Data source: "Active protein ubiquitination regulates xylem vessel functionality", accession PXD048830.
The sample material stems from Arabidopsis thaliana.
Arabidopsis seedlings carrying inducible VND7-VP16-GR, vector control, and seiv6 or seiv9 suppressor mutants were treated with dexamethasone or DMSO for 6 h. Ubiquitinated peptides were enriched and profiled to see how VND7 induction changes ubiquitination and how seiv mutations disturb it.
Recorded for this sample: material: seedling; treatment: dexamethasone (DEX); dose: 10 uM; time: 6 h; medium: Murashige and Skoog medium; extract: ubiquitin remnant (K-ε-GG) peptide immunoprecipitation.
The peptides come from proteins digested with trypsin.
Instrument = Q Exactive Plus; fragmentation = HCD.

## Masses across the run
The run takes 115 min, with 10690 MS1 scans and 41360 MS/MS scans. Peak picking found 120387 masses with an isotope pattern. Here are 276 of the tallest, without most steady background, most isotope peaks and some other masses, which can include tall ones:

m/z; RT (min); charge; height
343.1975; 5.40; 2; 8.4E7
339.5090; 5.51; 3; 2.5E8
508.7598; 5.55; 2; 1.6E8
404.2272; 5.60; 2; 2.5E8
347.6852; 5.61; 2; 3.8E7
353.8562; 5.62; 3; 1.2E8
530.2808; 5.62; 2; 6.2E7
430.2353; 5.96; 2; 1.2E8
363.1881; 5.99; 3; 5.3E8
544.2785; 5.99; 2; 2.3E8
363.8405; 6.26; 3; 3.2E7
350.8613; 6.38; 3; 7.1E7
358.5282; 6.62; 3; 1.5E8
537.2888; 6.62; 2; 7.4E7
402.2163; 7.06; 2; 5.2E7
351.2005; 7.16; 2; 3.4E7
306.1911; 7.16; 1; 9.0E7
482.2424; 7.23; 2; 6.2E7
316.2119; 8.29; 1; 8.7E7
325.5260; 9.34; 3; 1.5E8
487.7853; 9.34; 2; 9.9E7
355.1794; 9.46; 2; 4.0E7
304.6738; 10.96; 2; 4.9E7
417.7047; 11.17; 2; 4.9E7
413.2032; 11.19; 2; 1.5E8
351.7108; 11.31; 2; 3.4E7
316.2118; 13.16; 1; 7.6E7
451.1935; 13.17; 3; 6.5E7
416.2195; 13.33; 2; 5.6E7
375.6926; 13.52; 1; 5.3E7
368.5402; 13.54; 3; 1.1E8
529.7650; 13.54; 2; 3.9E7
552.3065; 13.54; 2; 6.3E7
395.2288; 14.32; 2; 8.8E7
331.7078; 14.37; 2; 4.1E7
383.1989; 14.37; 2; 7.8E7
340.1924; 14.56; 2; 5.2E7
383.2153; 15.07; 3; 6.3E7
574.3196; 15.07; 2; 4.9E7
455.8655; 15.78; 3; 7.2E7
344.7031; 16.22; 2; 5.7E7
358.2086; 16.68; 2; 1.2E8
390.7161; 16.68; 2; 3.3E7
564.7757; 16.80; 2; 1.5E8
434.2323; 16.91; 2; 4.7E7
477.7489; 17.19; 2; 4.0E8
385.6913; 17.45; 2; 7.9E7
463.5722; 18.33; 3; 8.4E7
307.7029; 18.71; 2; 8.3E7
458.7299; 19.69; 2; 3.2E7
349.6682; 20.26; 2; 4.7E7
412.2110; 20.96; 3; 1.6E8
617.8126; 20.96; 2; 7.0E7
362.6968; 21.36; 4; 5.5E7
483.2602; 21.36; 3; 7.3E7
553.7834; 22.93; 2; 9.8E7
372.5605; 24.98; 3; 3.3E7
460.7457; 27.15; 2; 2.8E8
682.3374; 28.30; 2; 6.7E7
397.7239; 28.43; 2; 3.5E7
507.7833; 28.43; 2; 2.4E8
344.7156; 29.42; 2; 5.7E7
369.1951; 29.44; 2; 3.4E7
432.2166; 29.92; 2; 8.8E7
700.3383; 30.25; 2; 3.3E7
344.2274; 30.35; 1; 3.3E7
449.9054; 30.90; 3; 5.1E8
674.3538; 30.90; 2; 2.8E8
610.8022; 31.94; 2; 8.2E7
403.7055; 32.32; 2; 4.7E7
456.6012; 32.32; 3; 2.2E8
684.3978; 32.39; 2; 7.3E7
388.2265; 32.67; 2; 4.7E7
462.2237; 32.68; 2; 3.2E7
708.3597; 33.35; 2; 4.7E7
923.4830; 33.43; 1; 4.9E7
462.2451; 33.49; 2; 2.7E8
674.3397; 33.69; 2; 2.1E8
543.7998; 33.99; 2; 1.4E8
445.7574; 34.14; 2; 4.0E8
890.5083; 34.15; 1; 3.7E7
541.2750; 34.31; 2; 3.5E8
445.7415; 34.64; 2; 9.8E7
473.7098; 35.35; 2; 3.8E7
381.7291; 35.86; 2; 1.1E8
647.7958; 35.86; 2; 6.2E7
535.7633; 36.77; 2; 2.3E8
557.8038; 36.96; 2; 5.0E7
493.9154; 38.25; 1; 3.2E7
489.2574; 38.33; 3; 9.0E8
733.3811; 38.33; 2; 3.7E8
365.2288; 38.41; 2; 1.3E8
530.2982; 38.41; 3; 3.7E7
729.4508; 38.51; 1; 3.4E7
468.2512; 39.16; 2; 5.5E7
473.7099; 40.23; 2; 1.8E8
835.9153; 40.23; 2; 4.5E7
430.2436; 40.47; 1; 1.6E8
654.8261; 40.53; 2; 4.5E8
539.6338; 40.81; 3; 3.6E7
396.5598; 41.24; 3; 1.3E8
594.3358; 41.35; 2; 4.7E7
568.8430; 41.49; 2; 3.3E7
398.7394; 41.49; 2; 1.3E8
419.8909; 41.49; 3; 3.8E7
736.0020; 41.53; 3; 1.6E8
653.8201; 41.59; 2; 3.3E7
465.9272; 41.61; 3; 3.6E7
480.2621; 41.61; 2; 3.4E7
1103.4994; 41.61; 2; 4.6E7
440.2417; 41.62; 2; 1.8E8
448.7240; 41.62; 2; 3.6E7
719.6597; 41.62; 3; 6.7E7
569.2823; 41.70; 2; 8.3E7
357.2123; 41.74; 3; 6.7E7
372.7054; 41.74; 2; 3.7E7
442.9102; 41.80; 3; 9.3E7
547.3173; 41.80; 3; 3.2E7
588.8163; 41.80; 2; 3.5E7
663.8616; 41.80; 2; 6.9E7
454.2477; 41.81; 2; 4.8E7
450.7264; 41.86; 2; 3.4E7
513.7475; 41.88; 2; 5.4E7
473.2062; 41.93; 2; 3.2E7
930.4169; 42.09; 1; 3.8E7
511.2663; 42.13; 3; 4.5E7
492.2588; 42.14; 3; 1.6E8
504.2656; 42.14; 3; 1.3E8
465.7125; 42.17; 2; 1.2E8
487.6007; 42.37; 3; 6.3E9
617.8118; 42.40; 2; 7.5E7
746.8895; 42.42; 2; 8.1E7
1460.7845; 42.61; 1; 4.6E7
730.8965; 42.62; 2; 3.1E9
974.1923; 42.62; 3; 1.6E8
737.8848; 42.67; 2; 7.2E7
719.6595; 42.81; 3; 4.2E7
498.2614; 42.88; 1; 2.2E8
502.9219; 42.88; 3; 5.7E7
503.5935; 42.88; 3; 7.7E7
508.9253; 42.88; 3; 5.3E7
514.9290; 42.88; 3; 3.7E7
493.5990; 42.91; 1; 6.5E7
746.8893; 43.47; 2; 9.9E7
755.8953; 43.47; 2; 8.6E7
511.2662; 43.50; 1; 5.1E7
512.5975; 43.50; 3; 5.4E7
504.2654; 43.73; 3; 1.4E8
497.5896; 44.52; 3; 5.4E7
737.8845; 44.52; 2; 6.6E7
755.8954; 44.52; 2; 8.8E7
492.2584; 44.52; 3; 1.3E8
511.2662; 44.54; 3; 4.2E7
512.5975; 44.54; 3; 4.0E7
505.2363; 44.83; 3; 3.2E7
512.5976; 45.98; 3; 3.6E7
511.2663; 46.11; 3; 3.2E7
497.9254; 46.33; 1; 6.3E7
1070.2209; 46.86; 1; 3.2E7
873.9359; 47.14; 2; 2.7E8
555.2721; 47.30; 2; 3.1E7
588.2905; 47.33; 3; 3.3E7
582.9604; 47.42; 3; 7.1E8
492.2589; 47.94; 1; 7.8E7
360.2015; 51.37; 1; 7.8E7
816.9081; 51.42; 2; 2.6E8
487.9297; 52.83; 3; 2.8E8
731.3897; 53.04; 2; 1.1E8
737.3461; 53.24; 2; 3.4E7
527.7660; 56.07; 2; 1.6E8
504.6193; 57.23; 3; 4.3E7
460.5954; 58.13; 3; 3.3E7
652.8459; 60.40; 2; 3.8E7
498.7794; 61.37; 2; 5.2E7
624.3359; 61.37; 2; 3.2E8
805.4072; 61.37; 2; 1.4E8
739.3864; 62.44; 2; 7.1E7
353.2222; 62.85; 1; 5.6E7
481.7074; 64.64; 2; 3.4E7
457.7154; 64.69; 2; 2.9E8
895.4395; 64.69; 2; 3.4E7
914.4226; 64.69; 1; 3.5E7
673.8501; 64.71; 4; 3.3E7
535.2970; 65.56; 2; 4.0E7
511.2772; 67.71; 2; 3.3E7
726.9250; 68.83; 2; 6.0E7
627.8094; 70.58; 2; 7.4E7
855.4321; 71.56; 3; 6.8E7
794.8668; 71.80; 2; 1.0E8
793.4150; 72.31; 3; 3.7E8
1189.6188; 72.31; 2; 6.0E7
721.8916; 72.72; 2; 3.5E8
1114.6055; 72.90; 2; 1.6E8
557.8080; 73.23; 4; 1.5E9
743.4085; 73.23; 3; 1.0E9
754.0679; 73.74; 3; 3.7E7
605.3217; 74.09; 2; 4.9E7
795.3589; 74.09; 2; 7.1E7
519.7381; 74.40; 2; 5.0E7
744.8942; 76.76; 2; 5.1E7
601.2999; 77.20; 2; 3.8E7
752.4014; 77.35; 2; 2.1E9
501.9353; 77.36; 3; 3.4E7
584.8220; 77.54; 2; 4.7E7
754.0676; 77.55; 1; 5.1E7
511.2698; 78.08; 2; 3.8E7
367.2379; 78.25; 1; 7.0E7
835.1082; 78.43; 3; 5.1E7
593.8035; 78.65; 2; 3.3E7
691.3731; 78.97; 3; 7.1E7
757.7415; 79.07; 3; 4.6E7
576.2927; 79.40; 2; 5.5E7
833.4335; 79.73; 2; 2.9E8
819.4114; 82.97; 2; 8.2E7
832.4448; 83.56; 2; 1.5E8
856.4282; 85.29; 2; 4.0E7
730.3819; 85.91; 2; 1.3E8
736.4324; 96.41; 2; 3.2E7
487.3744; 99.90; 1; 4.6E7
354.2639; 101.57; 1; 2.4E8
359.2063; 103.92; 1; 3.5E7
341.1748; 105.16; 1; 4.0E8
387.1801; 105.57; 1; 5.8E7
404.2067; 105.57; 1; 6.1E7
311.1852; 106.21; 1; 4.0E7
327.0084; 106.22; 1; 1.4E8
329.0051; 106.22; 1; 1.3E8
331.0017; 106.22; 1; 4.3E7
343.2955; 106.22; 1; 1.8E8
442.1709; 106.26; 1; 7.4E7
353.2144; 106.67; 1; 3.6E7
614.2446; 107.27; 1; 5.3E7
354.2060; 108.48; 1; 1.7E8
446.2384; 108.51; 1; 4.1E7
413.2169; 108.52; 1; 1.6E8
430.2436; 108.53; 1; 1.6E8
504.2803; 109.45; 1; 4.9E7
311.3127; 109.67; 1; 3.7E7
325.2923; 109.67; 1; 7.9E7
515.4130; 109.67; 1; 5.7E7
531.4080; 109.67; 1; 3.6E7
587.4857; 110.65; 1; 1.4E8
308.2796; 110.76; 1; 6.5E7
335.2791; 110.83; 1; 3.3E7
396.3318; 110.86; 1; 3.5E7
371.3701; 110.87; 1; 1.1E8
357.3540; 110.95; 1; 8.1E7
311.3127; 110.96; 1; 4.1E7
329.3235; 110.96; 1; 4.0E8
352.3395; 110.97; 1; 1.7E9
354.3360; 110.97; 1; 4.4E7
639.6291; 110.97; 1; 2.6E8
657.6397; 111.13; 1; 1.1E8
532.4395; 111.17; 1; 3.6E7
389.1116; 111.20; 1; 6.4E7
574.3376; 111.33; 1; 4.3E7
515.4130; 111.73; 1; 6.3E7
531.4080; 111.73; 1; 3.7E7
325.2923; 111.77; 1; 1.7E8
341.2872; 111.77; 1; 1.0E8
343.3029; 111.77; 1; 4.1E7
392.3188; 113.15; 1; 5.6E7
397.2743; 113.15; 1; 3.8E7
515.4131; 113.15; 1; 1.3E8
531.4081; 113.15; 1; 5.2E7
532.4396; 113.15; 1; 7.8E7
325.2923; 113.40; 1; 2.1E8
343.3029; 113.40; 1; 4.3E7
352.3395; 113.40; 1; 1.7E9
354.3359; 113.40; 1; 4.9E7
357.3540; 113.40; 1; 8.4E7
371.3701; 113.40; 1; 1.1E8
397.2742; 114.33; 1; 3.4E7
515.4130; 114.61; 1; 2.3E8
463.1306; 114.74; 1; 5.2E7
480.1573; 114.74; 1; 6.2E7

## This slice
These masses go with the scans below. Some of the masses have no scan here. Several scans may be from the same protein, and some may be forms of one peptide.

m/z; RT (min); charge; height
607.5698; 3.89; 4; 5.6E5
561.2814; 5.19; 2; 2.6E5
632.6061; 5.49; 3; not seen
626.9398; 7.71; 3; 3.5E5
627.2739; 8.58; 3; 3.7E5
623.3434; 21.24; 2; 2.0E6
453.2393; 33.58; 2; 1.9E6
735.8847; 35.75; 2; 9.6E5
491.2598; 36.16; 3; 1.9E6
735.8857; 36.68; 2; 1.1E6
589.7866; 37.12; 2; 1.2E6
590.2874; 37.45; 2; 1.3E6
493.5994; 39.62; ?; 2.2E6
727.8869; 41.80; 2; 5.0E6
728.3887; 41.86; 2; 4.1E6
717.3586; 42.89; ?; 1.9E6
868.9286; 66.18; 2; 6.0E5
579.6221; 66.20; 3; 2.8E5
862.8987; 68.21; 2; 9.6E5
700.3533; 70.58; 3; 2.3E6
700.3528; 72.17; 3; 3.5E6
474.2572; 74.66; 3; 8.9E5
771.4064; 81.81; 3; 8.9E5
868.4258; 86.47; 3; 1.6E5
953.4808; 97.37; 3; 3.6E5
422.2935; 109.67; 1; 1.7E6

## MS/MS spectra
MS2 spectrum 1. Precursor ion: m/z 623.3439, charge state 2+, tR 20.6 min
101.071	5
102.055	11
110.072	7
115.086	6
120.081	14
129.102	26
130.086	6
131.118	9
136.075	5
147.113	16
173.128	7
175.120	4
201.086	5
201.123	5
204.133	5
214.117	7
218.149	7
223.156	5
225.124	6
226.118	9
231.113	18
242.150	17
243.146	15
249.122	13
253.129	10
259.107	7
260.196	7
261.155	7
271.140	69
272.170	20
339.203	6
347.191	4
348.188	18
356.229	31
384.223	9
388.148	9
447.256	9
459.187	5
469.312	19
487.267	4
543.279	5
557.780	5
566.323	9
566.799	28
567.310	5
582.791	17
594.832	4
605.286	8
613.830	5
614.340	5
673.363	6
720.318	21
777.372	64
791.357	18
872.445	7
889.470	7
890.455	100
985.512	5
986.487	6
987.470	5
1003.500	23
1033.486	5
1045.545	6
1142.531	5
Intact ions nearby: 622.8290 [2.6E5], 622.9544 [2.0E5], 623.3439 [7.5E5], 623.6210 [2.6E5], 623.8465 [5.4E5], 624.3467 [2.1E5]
Peak annotations: {"102.06": "E immonium", "129.10": "y1-H2O", "130.09": "y1-NH3", "147.11": "y1", "243.15": "y2-H2O", "261.16": "y2", "339.20": "b2-NH3", "348.19": "y3", "356.23": "b2", "447.26": "y4", "469.31": "b3", "566.32": "b5-NH3", "566.80": "y10²⁺", "614.34": "prec-H2O²⁺", "777.37": "y8", "872.45": "y9-H2O", "890.46": "y9"}
Likeliest peptide: LK[+114.0429]IGGSEVSNK, probability 99%
Source protein: TOM1-like protein 1 (TOL1, Q9LFL3)

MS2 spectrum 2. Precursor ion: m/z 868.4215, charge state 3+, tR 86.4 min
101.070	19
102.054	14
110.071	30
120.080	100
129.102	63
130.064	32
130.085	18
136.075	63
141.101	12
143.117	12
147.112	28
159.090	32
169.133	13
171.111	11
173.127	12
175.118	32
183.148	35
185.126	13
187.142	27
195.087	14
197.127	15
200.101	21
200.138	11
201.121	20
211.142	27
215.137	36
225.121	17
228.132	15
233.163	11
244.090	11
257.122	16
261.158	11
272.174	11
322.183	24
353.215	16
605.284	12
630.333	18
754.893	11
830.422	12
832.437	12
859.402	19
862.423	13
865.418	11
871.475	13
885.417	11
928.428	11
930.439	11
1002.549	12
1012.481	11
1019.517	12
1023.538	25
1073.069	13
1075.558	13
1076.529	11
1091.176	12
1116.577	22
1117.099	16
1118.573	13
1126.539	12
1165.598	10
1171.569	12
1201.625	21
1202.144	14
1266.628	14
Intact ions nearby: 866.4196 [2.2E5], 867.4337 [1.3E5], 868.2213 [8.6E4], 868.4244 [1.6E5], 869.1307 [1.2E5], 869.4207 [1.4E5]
Peak annotations: nothing assigned
Likeliest peptide: unidentified

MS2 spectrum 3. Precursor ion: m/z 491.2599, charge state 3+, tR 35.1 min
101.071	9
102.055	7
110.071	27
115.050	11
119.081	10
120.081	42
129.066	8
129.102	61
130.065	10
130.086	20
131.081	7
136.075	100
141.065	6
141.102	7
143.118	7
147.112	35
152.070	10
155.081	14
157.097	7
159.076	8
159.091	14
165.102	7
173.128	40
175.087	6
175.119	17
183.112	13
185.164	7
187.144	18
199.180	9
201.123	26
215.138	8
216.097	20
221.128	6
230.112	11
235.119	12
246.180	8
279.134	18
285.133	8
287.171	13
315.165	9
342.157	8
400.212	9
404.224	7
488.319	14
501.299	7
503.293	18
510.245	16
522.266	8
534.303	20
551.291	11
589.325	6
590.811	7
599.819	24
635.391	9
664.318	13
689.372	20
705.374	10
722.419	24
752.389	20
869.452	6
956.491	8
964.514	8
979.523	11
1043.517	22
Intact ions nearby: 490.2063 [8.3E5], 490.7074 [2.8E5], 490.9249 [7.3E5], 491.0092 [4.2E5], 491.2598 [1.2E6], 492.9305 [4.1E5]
Peak annotations: {"120.08": "F immonium", "129.10": "y1-H2O", "130.09": "y1-NH3", "147.11": "y1", "173.13": "a2", "183.11": "b2-H2O", "201.12": "b2", "216.10": "internal SAG", "246.18": "y2", "315.17": "internal SAGV", "488.32": "y3", "522.27": "y8²⁺", "635.39": "y4", "722.42": "y5", "869.45": "y6", "956.49": "y7", "979.52": "y8-CH4SO", "1043.52": "y8"}
Likeliest peptide: ISAGVSSM[+15.9949]SFK[+114.0429]VK via the M+1 peak, probability 99%
Source protein: TOM1-like protein 1 (TOL1, Q9LFL3)

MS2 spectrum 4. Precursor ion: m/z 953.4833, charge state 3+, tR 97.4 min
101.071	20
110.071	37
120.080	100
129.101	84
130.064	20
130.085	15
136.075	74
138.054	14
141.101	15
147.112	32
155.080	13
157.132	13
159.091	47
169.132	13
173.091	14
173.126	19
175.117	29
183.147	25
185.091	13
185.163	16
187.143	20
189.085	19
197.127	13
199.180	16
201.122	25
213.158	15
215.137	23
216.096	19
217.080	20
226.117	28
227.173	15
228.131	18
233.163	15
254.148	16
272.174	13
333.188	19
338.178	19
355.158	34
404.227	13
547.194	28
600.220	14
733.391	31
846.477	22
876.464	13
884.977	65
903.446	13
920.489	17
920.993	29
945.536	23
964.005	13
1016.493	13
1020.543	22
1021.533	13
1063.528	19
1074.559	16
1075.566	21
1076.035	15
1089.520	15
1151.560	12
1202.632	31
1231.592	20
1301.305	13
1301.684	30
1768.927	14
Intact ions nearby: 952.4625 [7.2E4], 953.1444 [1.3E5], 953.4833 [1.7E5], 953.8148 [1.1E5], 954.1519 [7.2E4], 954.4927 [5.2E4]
Peak annotations: {"101.07": "Q immonium", "129.10": "y1-H2O", "130.09": "y1-NH3", "147.11": "y1", "159.09": "W immonium", "189.09": "a2", "217.08": "b2", "333.19": "y2", "355.16": "internal PQE", "404.23": "y3", "547.19": "b5", "600.22": "b6-H2O", "733.39": "y5", "846.48": "y6", "876.46": "y14-NH3²⁺", "884.98": "y14²⁺", "920.49": "y15²⁺", "920.99": "y15²⁺ iso1", "945.54": "y7", "964.01": "y16²⁺", "1020.54": "y17²⁺", "1202.63": "y9", "1301.68": "y10", "1768.93": "y14"}
Likeliest peptide: DTDNTAEALSAPQELVQEVLSK[+114.0429]AWK via the M+1 peak, probability 98%
Source protein: Beta-amylase 5 (BAM5, P25853)

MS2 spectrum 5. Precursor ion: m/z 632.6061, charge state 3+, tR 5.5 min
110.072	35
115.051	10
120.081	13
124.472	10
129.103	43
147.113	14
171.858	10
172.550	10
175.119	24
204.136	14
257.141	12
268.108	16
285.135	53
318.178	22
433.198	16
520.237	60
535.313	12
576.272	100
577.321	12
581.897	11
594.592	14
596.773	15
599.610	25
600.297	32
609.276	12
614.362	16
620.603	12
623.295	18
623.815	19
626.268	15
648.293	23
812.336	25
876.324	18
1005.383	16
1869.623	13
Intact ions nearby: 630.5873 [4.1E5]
Peak annotations: {"110.07": "H immonium", "115.05": "internal GG", "120.08": "F immonium", "129.10": "y1-H2O", "147.11": "y1", "204.14": "y2", "257.14": "a2", "285.14": "b2", "318.18": "y4", "433.20": "y5", "520.24": "y6", "626.27": "prec-H2O³⁺", "648.29": "y7", "812.34": "b7-CH4SO", "876.32": "b7", "1005.38": "b8"}
Likeliest peptide: FHTM[+15.9949]NNDEK[+114.0429]QSDGGGK via the M+1 peak, probability 99%
Source protein: RING-type E3 ubiquitin transferase (Q8LG38)

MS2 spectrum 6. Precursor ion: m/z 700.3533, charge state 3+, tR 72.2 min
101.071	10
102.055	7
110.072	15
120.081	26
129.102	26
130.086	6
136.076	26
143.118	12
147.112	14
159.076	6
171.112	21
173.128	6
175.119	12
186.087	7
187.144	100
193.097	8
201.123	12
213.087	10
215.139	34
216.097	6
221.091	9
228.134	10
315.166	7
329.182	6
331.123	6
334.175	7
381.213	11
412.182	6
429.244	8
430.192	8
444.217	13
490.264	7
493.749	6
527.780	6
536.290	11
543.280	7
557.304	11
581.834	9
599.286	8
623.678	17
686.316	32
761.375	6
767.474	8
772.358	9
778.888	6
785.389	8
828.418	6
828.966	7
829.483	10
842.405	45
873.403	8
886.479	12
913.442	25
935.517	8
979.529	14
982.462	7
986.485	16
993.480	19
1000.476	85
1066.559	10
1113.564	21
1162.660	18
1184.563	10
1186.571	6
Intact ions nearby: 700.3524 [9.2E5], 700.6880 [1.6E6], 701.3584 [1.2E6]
Peak annotations: {"102.06": "E immonium", "120.08": "F immonium", "129.10": "y1-H2O", "130.09": "y1-NH3", "143.12": "a2", "147.11": "y1", "159.08": "internal SA", "171.11": "b2", "173.13": "internal IS-CO", "201.12": "internal IS", "216.10": "internal SAG", "228.13": "b3", "315.17": "b4", "329.18": "internal ISAG", "331.12": "internal GGSE", "381.21": "y3", "430.19": "internal EVSN", "444.22": "internal SNK[+114.0429]", "493.75": "b9²⁺", "543.28": "b6", "557.30": "internal SNK[+114.0429]I", "599.29": "y5", "686.32": "y6", "778.89": "y14²⁺", "785.39": "y7", "828.42": "y15²⁺", "842.41": "y8", "913.44": "y9", "982.46": "y10-H2O", "986.49": "b9", "993.48": "y19²⁺", "1000.48": "y10", "1113.56": "y11"}
Likeliest peptide: IGGSEVSNK[+114.0429]ISAGVSSMSFK, probability 99%
Source protein: TOM1-like protein 1 (TOL1, Q9LFL3)

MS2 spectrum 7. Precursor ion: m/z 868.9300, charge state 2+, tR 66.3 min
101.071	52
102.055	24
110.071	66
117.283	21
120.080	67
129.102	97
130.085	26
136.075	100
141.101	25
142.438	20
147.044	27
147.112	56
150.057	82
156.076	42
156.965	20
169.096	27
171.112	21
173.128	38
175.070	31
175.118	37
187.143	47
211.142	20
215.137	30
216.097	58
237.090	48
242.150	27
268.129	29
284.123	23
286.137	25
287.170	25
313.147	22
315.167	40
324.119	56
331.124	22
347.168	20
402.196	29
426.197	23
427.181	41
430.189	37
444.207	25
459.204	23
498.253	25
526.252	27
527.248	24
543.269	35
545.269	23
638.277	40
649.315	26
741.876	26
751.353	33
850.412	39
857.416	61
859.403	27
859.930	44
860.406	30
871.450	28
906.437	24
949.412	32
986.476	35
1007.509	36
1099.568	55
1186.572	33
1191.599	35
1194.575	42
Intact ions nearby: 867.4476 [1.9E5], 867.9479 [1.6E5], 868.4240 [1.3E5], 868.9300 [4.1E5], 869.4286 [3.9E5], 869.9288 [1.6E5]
Relative to scan 6, the neutral mass is about 362.19 Da lighter. Shared peaks include that scan's b2, b4, b6 and b9. Shifted by that mass: scan 6's y5 to 237.09 (y2 here), y6 to 324.12 (y3 here), y10 to 638.28 (y7 here), y11 to 751.35 (y8 here).
Peak annotations: {"102.06": "E immonium", "150.06": "y1", "171.11": "b2", "216.10": "internal SAG", "237.09": "y2", "287.17": "a4", "315.17": "b4", "324.12": "y3", "331.12": "internal GGSE", "426.20": "b5-H2O", "430.19": "internal EVSN", "444.21": "b5", "543.27": "b6", "545.27": "y10-H2O²⁺", "638.28": "y7", "649.32": "b13-NH3²⁺", "741.88": "b15-H2O²⁺", "751.35": "y8", "859.93": "prec-H2O²⁺", "860.41": "prec-NH3²⁺", "986.48": "b9", "1099.57": "b10", "1194.58": "y11"}
Likeliest peptide: IGGSEVSNK[+114.0429]ISAGVSSM, probability 99%
Source protein: TOM1-like protein 1 (TOL1, Q9LFL3)

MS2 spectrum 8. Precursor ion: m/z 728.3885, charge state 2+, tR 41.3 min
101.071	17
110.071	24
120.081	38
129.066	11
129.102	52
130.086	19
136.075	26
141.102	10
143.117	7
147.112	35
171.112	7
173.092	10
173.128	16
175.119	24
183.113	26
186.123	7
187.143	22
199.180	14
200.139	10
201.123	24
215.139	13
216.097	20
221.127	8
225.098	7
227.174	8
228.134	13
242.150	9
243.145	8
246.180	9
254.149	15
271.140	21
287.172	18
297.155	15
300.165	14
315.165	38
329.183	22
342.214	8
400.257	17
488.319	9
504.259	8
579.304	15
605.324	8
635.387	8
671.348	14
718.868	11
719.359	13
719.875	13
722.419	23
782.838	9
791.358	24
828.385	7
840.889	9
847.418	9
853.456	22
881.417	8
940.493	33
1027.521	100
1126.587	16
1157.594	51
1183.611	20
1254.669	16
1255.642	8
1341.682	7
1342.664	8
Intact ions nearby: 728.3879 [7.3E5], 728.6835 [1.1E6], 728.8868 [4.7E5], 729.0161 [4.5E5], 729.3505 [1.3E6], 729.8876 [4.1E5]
Peak annotations: {"101.07": "internal AG-CO", "120.08": "F immonium", "129.07": "internal AG", "129.10": "y1-H2O", "130.09": "y1-NH3", "147.11": "y1", "173.13": "a2", "183.11": "b2-H2O", "201.12": "b2", "216.10": "internal SAG", "228.13": "internal AGV", "246.18": "y2", "254.15": "b3-H2O", "315.17": "internal SAGV", "329.18": "b4", "342.21": "internal K[+114.0429]V", "488.32": "y3", "635.39": "y4", "671.35": "y12²⁺", "722.42": "y5", "853.46": "y6", "940.49": "y7", "1027.52": "y8", "1126.59": "y9", "1183.61": "y10", "1341.68": "y12"}
Likeliest peptide: ISAGVSSMSFK[+114.0429]VK via the M+1 peak, probability 99%
Source protein: TOM1-like protein 1 (TOL1, Q9LFL3)

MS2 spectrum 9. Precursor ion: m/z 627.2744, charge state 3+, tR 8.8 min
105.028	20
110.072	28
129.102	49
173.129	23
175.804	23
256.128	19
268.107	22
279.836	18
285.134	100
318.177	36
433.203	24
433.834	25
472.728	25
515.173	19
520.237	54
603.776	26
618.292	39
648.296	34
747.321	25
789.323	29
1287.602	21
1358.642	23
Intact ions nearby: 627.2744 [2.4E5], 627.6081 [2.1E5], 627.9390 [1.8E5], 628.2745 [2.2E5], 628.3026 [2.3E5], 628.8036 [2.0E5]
Peak annotations: {"110.07": "H immonium", "129.10": "y1-H2O", "285.13": "b2", "318.18": "y4", "433.20": "y5", "520.24": "y6", "648.30": "y7", "747.32": "y13²⁺", "789.32": "y14-NH3²⁺"}
Likeliest peptide: FHTMNNDEK[+114.0429]QSDGGGK via the M+1 peak, probability 90%
Source protein: RING-type E3 ubiquitin transferase (Q8LG38)

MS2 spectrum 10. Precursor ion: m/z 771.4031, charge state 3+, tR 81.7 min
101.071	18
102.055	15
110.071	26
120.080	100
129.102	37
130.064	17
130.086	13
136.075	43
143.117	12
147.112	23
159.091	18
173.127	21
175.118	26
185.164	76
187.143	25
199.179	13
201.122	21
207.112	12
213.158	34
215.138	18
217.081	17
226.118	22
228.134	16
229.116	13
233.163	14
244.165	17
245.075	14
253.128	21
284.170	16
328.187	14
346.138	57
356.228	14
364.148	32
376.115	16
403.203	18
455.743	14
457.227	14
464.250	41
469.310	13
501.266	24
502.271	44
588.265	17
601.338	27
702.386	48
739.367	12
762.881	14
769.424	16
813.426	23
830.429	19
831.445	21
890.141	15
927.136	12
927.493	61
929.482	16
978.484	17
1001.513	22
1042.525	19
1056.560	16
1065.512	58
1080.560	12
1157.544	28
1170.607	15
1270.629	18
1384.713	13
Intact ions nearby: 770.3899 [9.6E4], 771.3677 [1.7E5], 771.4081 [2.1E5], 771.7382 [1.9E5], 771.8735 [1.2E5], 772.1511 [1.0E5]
Peak annotations: {"101.07": "Q immonium", "102.06": "E immonium", "175.12": "y1", "185.16": "a2", "213.16": "b2", "328.19": "b3", "376.12": "internal DEM", "403.20": "y3", "455.74": "y8-NH3²⁺", "457.23": "b4", "464.25": "y8²⁺", "469.31": "internal K[+114.0429]LI", "502.27": "y4", "588.27": "b5", "601.34": "y5", "702.39": "y6", "813.43": "y13²⁺", "927.49": "y8", "929.48": "b7", "1042.53": "y9", "1157.54": "y10", "1270.63": "y11"}
Likeliest peptide: VLDEMVK[+114.0429]LIDDPQTVVNNR, probability 99%
Source protein: TOM1-like protein 1 (TOL1, Q9LFL3)

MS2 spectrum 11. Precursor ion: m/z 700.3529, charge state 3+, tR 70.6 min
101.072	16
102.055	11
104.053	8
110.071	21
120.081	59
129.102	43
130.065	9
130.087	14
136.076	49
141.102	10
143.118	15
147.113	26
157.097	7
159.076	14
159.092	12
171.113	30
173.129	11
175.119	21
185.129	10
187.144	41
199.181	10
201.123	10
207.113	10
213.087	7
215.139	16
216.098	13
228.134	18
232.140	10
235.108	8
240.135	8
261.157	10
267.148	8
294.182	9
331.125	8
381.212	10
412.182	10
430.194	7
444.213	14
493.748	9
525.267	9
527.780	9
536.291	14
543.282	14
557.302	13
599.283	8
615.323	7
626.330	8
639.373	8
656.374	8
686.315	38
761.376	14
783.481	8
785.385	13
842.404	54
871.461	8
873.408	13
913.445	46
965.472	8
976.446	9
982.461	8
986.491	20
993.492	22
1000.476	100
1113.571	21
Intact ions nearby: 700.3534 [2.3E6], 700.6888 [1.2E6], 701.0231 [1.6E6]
Same precursor as scan 6, but 2 min earlier. The peaks in common include that scan's y5, y6, y7, y8, y9, y10, y11 and y19²⁺.
Peak annotations: {"102.06": "E immonium", "104.05": "M immonium", "120.08": "F immonium", "129.10": "y1-H2O", "130.09": "y1-NH3", "143.12": "a2", "147.11": "y1", "157.10": "internal GV", "159.08": "internal SA", "171.11": "b2", "173.13": "internal IS-CO", "201.12": "internal IS", "207.11": "internal SF-CO", "216.10": "internal SAG", "228.13": "b3", "235.11": "internal SF", "294.18": "y2", "331.13": "internal GGSE", "381.21": "y3", "430.19": "internal EVSN", "444.21": "b5", "493.75": "b9²⁺", "525.27": "b6-H2O", "543.28": "b6", "557.30": "internal SNK[+114.0429]I", "599.28": "y5", "686.32": "y6", "785.39": "y7", "842.40": "y8", "913.45": "y9", "982.46": "y10-H2O", "986.49": "b9", "993.49": "y19²⁺", "1000.48": "y10", "1113.57": "y11"}
Likeliest peptide: IGGSEVSNK[+114.0429]ISAGVSSMSFK, probability 99%
Source protein: TOM1-like protein 1 (TOL1, Q9LFL3)

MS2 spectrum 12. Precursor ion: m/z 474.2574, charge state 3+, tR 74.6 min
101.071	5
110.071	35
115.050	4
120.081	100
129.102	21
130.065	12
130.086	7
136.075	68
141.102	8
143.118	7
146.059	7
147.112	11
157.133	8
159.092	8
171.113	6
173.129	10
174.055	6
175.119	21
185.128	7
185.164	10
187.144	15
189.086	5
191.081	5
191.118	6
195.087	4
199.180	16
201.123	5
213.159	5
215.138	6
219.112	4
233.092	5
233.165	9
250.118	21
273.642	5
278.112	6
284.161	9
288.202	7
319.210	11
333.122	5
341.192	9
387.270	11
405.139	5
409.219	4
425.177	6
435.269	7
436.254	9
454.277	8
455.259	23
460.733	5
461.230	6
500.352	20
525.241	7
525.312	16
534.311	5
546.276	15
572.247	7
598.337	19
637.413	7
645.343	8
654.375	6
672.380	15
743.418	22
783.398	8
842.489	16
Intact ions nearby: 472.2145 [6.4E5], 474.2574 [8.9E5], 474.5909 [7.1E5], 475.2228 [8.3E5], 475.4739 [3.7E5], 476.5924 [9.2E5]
Peak annotations: {"110.07": "H immonium", "120.08": "F immonium", "129.10": "y1-H2O", "130.09": "y1-NH3", "136.08": "Y immonium", "143.12": "internal VA-CO", "147.11": "y1", "157.13": "internal AI-CO", "171.11": "internal VA", "185.13": "internal AI", "185.16": "internal IV-CO", "187.14": "internal TI-CO", "189.09": "internal ST", "191.12": "internal AF-CO", "195.09": "internal GH", "213.16": "internal IV", "215.14": "internal TI", "219.11": "internal AF", "250.12": "a2", "278.11": "b2", "341.19": "y3", "454.28": "y4", "525.31": "y5", "645.34": "y12-NH3²⁺", "672.38": "y6", "743.42": "y7", "842.49": "y8"}
Likeliest peptide: NYSTIVAFAIGHK, probability 99%
Source protein: Aspartyl aminopeptidase-like protein (Q8LF32)

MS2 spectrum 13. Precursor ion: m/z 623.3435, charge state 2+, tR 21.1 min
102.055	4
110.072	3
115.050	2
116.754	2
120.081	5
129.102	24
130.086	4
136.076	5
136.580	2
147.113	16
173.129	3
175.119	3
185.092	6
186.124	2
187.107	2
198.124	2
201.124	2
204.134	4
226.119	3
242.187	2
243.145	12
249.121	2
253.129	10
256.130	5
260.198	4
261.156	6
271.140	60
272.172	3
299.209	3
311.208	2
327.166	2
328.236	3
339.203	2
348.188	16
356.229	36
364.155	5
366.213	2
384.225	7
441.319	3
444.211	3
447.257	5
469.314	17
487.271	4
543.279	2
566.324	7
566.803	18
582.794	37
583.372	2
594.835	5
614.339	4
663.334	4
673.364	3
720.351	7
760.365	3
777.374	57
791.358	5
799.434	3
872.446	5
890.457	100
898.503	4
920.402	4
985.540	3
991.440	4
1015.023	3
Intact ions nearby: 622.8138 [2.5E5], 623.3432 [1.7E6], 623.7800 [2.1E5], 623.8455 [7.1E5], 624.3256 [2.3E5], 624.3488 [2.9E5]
Same precursor as scan 1. Recurring here: scan 1's b3, y1, y2, y3, y4, y8, y9 and y10²⁺.
Peak annotations: {"102.06": "E immonium", "115.05": "internal GG", "129.10": "y1-H2O", "130.09": "y1-NH3", "147.11": "y1", "187.11": "internal VS", "243.15": "y2-H2O", "261.16": "y2", "328.24": "a2", "339.20": "b2-NH3", "348.19": "y3", "356.23": "b2", "441.32": "a3", "447.26": "y4", "469.31": "b3", "566.80": "y10²⁺", "614.34": "prec-H2O²⁺", "663.33": "y6", "720.35": "y7", "777.37": "y8", "799.43": "b7", "872.45": "y9-H2O", "890.46": "y9", "898.50": "b8", "985.54": "b9"}
Likeliest peptide: LK[+114.0429]IGGSEVSNK, probability 99%
Source protein: TOM1-like protein 1 (TOL1, Q9LFL3)

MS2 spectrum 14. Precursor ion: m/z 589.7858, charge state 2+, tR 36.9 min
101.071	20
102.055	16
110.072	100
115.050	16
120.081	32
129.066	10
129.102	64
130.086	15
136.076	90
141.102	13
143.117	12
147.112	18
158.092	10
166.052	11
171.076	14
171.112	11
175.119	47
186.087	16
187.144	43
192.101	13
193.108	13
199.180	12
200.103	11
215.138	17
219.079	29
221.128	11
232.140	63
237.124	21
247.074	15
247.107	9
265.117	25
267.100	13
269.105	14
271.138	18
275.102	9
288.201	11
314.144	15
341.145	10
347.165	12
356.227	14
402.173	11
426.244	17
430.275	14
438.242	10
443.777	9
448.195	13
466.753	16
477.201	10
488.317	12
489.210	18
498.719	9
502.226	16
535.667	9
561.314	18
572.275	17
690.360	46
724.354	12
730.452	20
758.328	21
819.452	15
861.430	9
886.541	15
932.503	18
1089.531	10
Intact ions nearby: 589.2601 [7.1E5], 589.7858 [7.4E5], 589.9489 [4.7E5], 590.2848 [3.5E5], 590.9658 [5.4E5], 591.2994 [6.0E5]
Peak annotations: {"102.06": "E immonium", "158.09": "y1-NH3", "175.12": "y1", "219.08": "a2", "247.07": "b2", "288.20": "y2", "430.28": "y4", "466.75": "y7²⁺", "489.21": "b3", "561.31": "y5", "690.36": "y6", "932.50": "y7"}
Likeliest peptide: DMK[+114.0429]EMAALR, probability 99%
Source protein: hypothetical protein (AT9943_LOCUS10586, A0A7G2EH73)

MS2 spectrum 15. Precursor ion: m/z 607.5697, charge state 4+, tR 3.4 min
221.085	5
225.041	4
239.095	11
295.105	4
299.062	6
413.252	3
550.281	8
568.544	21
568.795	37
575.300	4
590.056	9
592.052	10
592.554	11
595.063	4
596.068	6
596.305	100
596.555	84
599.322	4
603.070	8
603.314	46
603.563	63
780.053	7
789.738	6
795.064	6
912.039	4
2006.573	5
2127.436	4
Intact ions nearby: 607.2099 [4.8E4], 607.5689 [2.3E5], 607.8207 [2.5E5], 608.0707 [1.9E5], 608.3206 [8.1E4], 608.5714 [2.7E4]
Peak annotations: nothing assigned
Likeliest peptide: no confident match

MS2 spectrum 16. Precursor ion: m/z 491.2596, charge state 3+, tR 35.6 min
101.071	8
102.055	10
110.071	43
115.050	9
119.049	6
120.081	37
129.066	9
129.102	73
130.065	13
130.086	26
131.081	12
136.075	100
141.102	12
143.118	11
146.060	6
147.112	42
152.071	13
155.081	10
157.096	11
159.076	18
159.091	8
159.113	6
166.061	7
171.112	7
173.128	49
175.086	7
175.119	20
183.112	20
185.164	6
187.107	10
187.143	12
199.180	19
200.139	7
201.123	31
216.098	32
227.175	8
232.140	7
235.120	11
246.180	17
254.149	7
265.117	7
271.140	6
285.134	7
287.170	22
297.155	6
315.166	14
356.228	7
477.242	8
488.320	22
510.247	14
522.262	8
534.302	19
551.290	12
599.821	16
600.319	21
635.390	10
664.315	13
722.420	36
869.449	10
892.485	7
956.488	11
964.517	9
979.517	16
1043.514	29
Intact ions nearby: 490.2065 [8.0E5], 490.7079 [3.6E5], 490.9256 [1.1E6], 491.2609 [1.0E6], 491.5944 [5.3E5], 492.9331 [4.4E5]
Peak annotations: {"120.08": "F immonium", "129.10": "y1-H2O", "130.09": "y1-NH3", "147.11": "y1", "173.13": "a2", "183.11": "b2-H2O", "201.12": "b2", "216.10": "internal SAG", "246.18": "y2", "254.15": "b3-H2O", "315.17": "internal SAGV", "477.24": "internal SFK[+114.0429]", "488.32": "y3", "522.26": "y8²⁺", "600.32": "y10²⁺", "635.39": "y4", "722.42": "y5", "869.45": "y6", "892.49": "y7-CH4SO", "956.49": "y7", "979.52": "y8-CH4SO", "1043.51": "y8"}
Likeliest peptide: ISAGVSSM[+15.9949]SFK[+114.0429]VK via the M+1 peak, probability 99%
Source protein: TOM1-like protein 1 (TOL1, Q9LFL3)

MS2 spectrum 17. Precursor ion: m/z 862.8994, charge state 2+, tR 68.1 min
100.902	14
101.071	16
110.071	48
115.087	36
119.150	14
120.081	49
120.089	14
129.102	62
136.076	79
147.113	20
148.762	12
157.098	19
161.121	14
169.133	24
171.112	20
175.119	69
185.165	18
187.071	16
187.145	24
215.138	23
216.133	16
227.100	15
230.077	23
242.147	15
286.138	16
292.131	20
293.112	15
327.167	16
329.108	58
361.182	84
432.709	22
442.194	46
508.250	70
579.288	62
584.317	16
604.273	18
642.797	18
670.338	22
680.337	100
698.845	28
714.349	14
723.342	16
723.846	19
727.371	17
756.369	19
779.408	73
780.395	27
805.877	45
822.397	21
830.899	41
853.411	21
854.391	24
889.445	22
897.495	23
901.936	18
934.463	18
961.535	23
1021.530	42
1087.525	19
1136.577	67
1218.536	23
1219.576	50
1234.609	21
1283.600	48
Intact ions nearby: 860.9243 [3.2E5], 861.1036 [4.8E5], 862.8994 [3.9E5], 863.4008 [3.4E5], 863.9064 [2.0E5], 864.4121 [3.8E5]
Peak annotations: {"120.08": "F immonium", "175.12": "y1", "187.07": "a2", "230.08": "internal DN", "329.11": "b3", "361.18": "y3", "442.19": "b4", "508.25": "y4", "579.29": "y5", "604.27": "internal M[+15.9949]DK[+114.0429]V", "680.34": "y6", "698.85": "y11²⁺", "779.41": "y7", "830.90": "prec-CH4SO²⁺", "854.39": "prec-NH3²⁺", "1021.53": "y8", "1136.58": "y9", "1283.60": "y10"}
Likeliest peptide: [+42.0106]-GDNLM[+15.9949]DK[+114.0429]VTAFGER, probability 99%
Source protein: TOM1-like protein 1 (TOL1, Q9LFL3)

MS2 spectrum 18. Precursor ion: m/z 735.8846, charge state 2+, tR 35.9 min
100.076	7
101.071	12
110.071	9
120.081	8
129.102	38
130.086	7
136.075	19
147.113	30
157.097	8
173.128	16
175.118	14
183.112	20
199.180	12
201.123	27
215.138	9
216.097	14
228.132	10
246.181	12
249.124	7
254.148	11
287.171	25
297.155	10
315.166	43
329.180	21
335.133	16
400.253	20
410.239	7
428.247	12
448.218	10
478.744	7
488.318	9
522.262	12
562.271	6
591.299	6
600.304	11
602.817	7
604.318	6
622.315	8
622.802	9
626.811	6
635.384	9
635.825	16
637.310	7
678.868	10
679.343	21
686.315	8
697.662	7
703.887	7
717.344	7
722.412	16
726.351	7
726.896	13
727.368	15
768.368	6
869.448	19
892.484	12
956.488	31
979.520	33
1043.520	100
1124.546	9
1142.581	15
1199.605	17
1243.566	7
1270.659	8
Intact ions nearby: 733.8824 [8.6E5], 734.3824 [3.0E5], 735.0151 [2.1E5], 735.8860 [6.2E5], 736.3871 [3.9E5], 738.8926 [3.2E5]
Peak annotations: {"120.08": "F immonium", "129.10": "y1-H2O", "130.09": "y1-NH3", "147.11": "y1", "157.10": "internal GV", "173.13": "a2", "183.11": "b2-H2O", "201.12": "b2", "216.10": "internal SAG", "228.13": "internal AGV", "246.18": "y2", "254.15": "b3-H2O", "315.17": "internal SAGV", "329.18": "b4", "400.25": "a5", "410.24": "b5-H2O", "428.25": "b5", "478.74": "y7²⁺", "488.32": "y3", "522.26": "y8²⁺", "591.30": "y10-H2O²⁺", "600.30": "y10²⁺", "626.81": "y11-H2O²⁺", "635.38": "y4", "635.83": "y11²⁺", "679.34": "y12²⁺", "703.89": "prec-CH4SO²⁺", "722.41": "y5", "727.37": "prec-NH3²⁺", "869.45": "y6", "892.48": "y7-CH4SO", "956.49": "y7", "979.52": "y8-CH4SO", "1043.52": "y8", "1142.58": "y9", "1199.61": "y10", "1270.66": "y11"}
Likeliest peptide: ISAGVSSM[+15.9949]SFK[+114.0429]VK, probability 99%
Source protein: TOM1-like protein 1 (TOL1, Q9LFL3)

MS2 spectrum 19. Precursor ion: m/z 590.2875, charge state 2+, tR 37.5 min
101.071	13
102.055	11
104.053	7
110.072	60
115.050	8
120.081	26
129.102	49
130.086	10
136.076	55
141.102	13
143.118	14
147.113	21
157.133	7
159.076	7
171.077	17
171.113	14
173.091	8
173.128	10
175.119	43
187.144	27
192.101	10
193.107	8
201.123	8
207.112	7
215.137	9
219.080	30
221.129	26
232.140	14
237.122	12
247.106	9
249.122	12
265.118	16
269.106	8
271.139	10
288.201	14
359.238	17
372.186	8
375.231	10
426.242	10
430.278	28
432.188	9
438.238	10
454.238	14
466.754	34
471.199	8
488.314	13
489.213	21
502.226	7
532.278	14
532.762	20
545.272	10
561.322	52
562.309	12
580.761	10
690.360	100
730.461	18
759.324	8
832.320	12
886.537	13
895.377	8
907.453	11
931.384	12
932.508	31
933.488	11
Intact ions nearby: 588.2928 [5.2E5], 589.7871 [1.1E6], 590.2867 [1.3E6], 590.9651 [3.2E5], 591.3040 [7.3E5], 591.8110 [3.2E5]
Peak annotations: {"102.06": "E immonium", "104.05": "M immonium", "175.12": "y1", "219.08": "a2", "288.20": "y2", "359.24": "y3", "430.28": "y4", "466.75": "y7²⁺", "471.20": "b3-H2O", "489.21": "b3", "532.28": "y8²⁺", "561.32": "y5", "690.36": "y6", "932.51": "y7"}
Likeliest peptide: DMK[+114.0429]EMAALR via the M+1 peak, probability 99%
Source protein: hypothetical protein (AT9943_LOCUS10586, A0A7G2EH73)

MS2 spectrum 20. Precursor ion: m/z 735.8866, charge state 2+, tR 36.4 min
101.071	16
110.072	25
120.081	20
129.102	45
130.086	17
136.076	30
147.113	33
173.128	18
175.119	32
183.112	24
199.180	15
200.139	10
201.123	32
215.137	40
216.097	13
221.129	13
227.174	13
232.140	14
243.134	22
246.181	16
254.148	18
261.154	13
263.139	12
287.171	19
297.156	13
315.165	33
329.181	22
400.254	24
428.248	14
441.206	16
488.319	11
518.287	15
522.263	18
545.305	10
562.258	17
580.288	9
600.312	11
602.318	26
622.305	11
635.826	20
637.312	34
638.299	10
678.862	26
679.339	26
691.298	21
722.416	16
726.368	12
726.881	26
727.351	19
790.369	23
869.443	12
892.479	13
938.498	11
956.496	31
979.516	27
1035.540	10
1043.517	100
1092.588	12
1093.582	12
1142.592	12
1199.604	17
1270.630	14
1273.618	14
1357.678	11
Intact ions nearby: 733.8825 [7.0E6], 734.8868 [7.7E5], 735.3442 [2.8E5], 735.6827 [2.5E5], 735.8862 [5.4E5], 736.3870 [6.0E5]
Same precursor as scan 18. The peaks in common include that scan's y7, y8, y8²⁺, y9, y10, y10²⁺, y11²⁺ and y12²⁺.
Peak annotations: {"120.08": "F immonium", "129.10": "y1-H2O", "130.09": "y1-NH3", "147.11": "y1", "173.13": "a2", "183.11": "b2-H2O", "201.12": "b2", "216.10": "internal SAG", "246.18": "y2", "254.15": "b3-H2O", "315.17": "internal SAGV", "329.18": "b4", "400.25": "a5", "428.25": "b5", "488.32": "y3", "522.26": "y8²⁺", "600.31": "y10²⁺", "602.32": "b7", "635.83": "y11²⁺", "679.34": "y12²⁺", "722.42": "y5", "726.88": "prec-H2O²⁺", "869.44": "y6", "956.50": "y7", "979.52": "y8-CH4SO", "1043.52": "y8", "1142.59": "y9", "1199.60": "y10", "1270.63": "y11", "1357.68": "y12"}
Likeliest peptide: ISAGVSSM[+15.9949]SFK[+114.0429]VK, probability 99%
Source protein: TOM1-like protein 1 (TOL1, Q9LFL3)

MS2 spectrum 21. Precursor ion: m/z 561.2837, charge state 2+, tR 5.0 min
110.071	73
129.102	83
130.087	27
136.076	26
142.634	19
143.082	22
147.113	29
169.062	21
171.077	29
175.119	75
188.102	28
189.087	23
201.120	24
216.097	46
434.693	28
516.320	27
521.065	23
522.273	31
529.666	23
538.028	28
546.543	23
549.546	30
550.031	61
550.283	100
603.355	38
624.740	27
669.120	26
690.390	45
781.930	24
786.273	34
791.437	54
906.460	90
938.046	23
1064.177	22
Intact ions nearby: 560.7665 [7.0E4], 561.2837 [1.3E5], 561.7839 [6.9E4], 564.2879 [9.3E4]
Peak annotations: {"175.12": "y1", "188.10": "a2", "216.10": "b2", "516.32": "y3", "603.36": "y4", "690.39": "y5", "791.44": "y6", "906.46": "y7"}
Likeliest peptide: NTDTSSVK[+114.0429]R, probability 95%
Source protein: Uncharacterized protein At2g22400 (At2g22400, Q9SJZ4)

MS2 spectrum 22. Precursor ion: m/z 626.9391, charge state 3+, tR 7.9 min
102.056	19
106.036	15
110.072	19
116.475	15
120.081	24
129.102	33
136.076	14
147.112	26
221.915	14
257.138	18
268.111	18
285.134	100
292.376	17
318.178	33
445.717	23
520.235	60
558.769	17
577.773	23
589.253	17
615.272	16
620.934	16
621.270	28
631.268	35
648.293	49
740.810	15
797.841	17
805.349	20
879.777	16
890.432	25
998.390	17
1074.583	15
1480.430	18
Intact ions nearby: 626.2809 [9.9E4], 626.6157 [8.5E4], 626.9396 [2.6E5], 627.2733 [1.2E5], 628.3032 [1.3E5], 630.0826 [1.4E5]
Peak annotations: {"102.06": "E immonium", "110.07": "H immonium", "120.08": "F immonium", "129.10": "y1-H2O", "147.11": "y1", "257.14": "a2", "285.13": "b2", "318.18": "y4", "445.72": "y8²⁺", "520.24": "y6", "615.27": "internal DEK[+114.0429]Q", "620.93": "prec-H2O³⁺", "621.27": "prec-H2O³⁺ iso1", "631.27": "b5", "648.29": "y7", "797.84": "y14²⁺", "890.43": "y8"}
Likeliest peptide: FHTMNNDEK[+114.0429]QSDGGGK, probability 90%
Source protein: RING-type E3 ubiquitin transferase (Q8LG38)

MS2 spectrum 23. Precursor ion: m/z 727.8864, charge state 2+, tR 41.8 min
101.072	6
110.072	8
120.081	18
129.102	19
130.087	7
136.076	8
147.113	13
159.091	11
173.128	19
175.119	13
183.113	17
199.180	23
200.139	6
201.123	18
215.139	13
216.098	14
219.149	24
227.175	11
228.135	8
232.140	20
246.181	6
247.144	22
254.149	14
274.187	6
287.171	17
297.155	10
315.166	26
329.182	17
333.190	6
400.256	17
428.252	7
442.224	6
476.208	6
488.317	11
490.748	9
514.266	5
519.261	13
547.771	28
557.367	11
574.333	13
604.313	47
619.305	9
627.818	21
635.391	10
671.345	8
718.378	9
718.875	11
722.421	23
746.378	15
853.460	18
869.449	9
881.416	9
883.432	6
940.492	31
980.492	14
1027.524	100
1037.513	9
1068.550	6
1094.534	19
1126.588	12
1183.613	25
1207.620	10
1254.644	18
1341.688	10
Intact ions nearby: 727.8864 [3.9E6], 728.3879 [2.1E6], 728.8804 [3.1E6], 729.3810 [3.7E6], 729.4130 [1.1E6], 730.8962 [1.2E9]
Relative to scan 18, the neutral mass is about 16.00 Da lighter. The peaks in common include that scan's b2, b4, b5, y1, y2, y3, y4 and y5. Moved by the same mass, divided by the ion's charge: scan 18's y6 to 853.46, y7 to 940.49, y8 to 1027.52, y8²⁺ to 514.27, y9 to 1126.59.
Peak annotations: {"120.08": "F immonium", "129.10": "y1-H2O", "130.09": "y1-NH3", "147.11": "y1", "173.13": "a2", "183.11": "b2-H2O", "201.12": "b2", "216.10": "internal SAG", "228.14": "internal AGV", "246.18": "y2", "254.15": "b3-H2O", "315.17": "internal SAGV", "329.18": "b4", "400.26": "a5", "428.25": "b5", "488.32": "y3", "514.27": "y8²⁺", "635.39": "y4", "671.35": "y12²⁺", "718.88": "prec-H2O²⁺", "722.42": "y5", "853.46": "y6", "940.49": "y7", "1027.52": "y8", "1126.59": "y9", "1183.61": "y10", "1254.64": "y11", "1341.69": "y12"}
Likeliest peptide: ISAGVSSMSFK[+114.0429]VK, probability 99%
Source protein: TOM1-like protein 1 (TOL1, Q9LFL3)

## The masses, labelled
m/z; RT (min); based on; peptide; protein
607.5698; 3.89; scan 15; unlabelled; -
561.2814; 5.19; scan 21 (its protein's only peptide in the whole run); NTDTSSVK[+114.0429]R; Uncharacterized protein At2g22400 (Q9SJZ4) (rests on one peptide)
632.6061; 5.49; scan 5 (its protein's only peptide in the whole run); FHTM[+15.9949]NNDEK[+114.0429]QSDGGGK via the M+1 peak; RING-type E3 ubiquitin transferase (Q8LG38) (rests on one peptide)
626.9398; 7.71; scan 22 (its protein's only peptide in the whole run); FHTMNNDEK[+114.0429]QSDGGGK; RING-type E3 ubiquitin transferase (Q8LG38) (rests on one peptide)
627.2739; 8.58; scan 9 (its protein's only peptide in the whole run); FHTMNNDEK[+114.0429]QSDGGGK via the M+1 peak; RING-type E3 ubiquitin transferase (Q8LG38) (rests on one peptide)
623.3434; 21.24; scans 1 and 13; LK[+114.0429]IGGSEVSNK; TOL1
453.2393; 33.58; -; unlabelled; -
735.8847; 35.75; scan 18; ISAGVSSM[+15.9949]SFK[+114.0429]VK; TOL1
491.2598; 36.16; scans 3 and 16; ISAGVSSM[+15.9949]SFK[+114.0429]VK via the M+1 peak; TOL1
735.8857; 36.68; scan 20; ISAGVSSM[+15.9949]SFK[+114.0429]VK; TOL1
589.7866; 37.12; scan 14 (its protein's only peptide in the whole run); DMK[+114.0429]EMAALR; hypothetical protein (A0A7G2EH73) (rests on one peptide)
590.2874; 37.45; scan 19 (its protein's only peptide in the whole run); DMK[+114.0429]EMAALR via the M+1 peak; hypothetical protein (A0A7G2EH73) (rests on one peptide)
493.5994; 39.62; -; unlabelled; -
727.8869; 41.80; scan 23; ISAGVSSMSFK[+114.0429]VK; TOL1
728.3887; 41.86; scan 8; ISAGVSSMSFK[+114.0429]VK via the M+1 peak; TOL1
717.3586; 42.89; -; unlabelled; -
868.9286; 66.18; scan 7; IGGSEVSNK[+114.0429]ISAGVSSM; TOL1
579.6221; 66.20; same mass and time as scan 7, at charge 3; IGGSEVSNK[+114.0429]ISAGVSSM; TOL1
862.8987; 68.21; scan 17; [+42.0106]-GDNLM[+15.9949]DK[+114.0429]VTAFGER; TOL1
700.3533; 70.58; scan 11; IGGSEVSNK[+114.0429]ISAGVSSMSFK; TOL1
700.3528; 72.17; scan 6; IGGSEVSNK[+114.0429]ISAGVSSMSFK; TOL1
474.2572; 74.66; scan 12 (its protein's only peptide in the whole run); NYSTIVAFAIGHK; Aspartyl aminopeptidase-like protein (Q8LF32) (rests on one peptide)
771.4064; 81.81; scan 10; VLDEMVK[+114.0429]LIDDPQTVVNNR; TOL1
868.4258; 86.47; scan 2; unlabelled; -
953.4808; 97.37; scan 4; DTDNTAEALSAPQELVQEVLSK[+114.0429]AWK via the M+1 peak; BAM5
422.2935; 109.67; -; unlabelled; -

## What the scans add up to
- Scans 1, 3, 6, 7, 8, 10, 11, 13, 16, 17, 18, 20 and 23: 6 peptides of TOM1-like protein 1 (TOL1, Q9LFL3). These scans cover residues 2-39 and 127-145 of its 407 residues.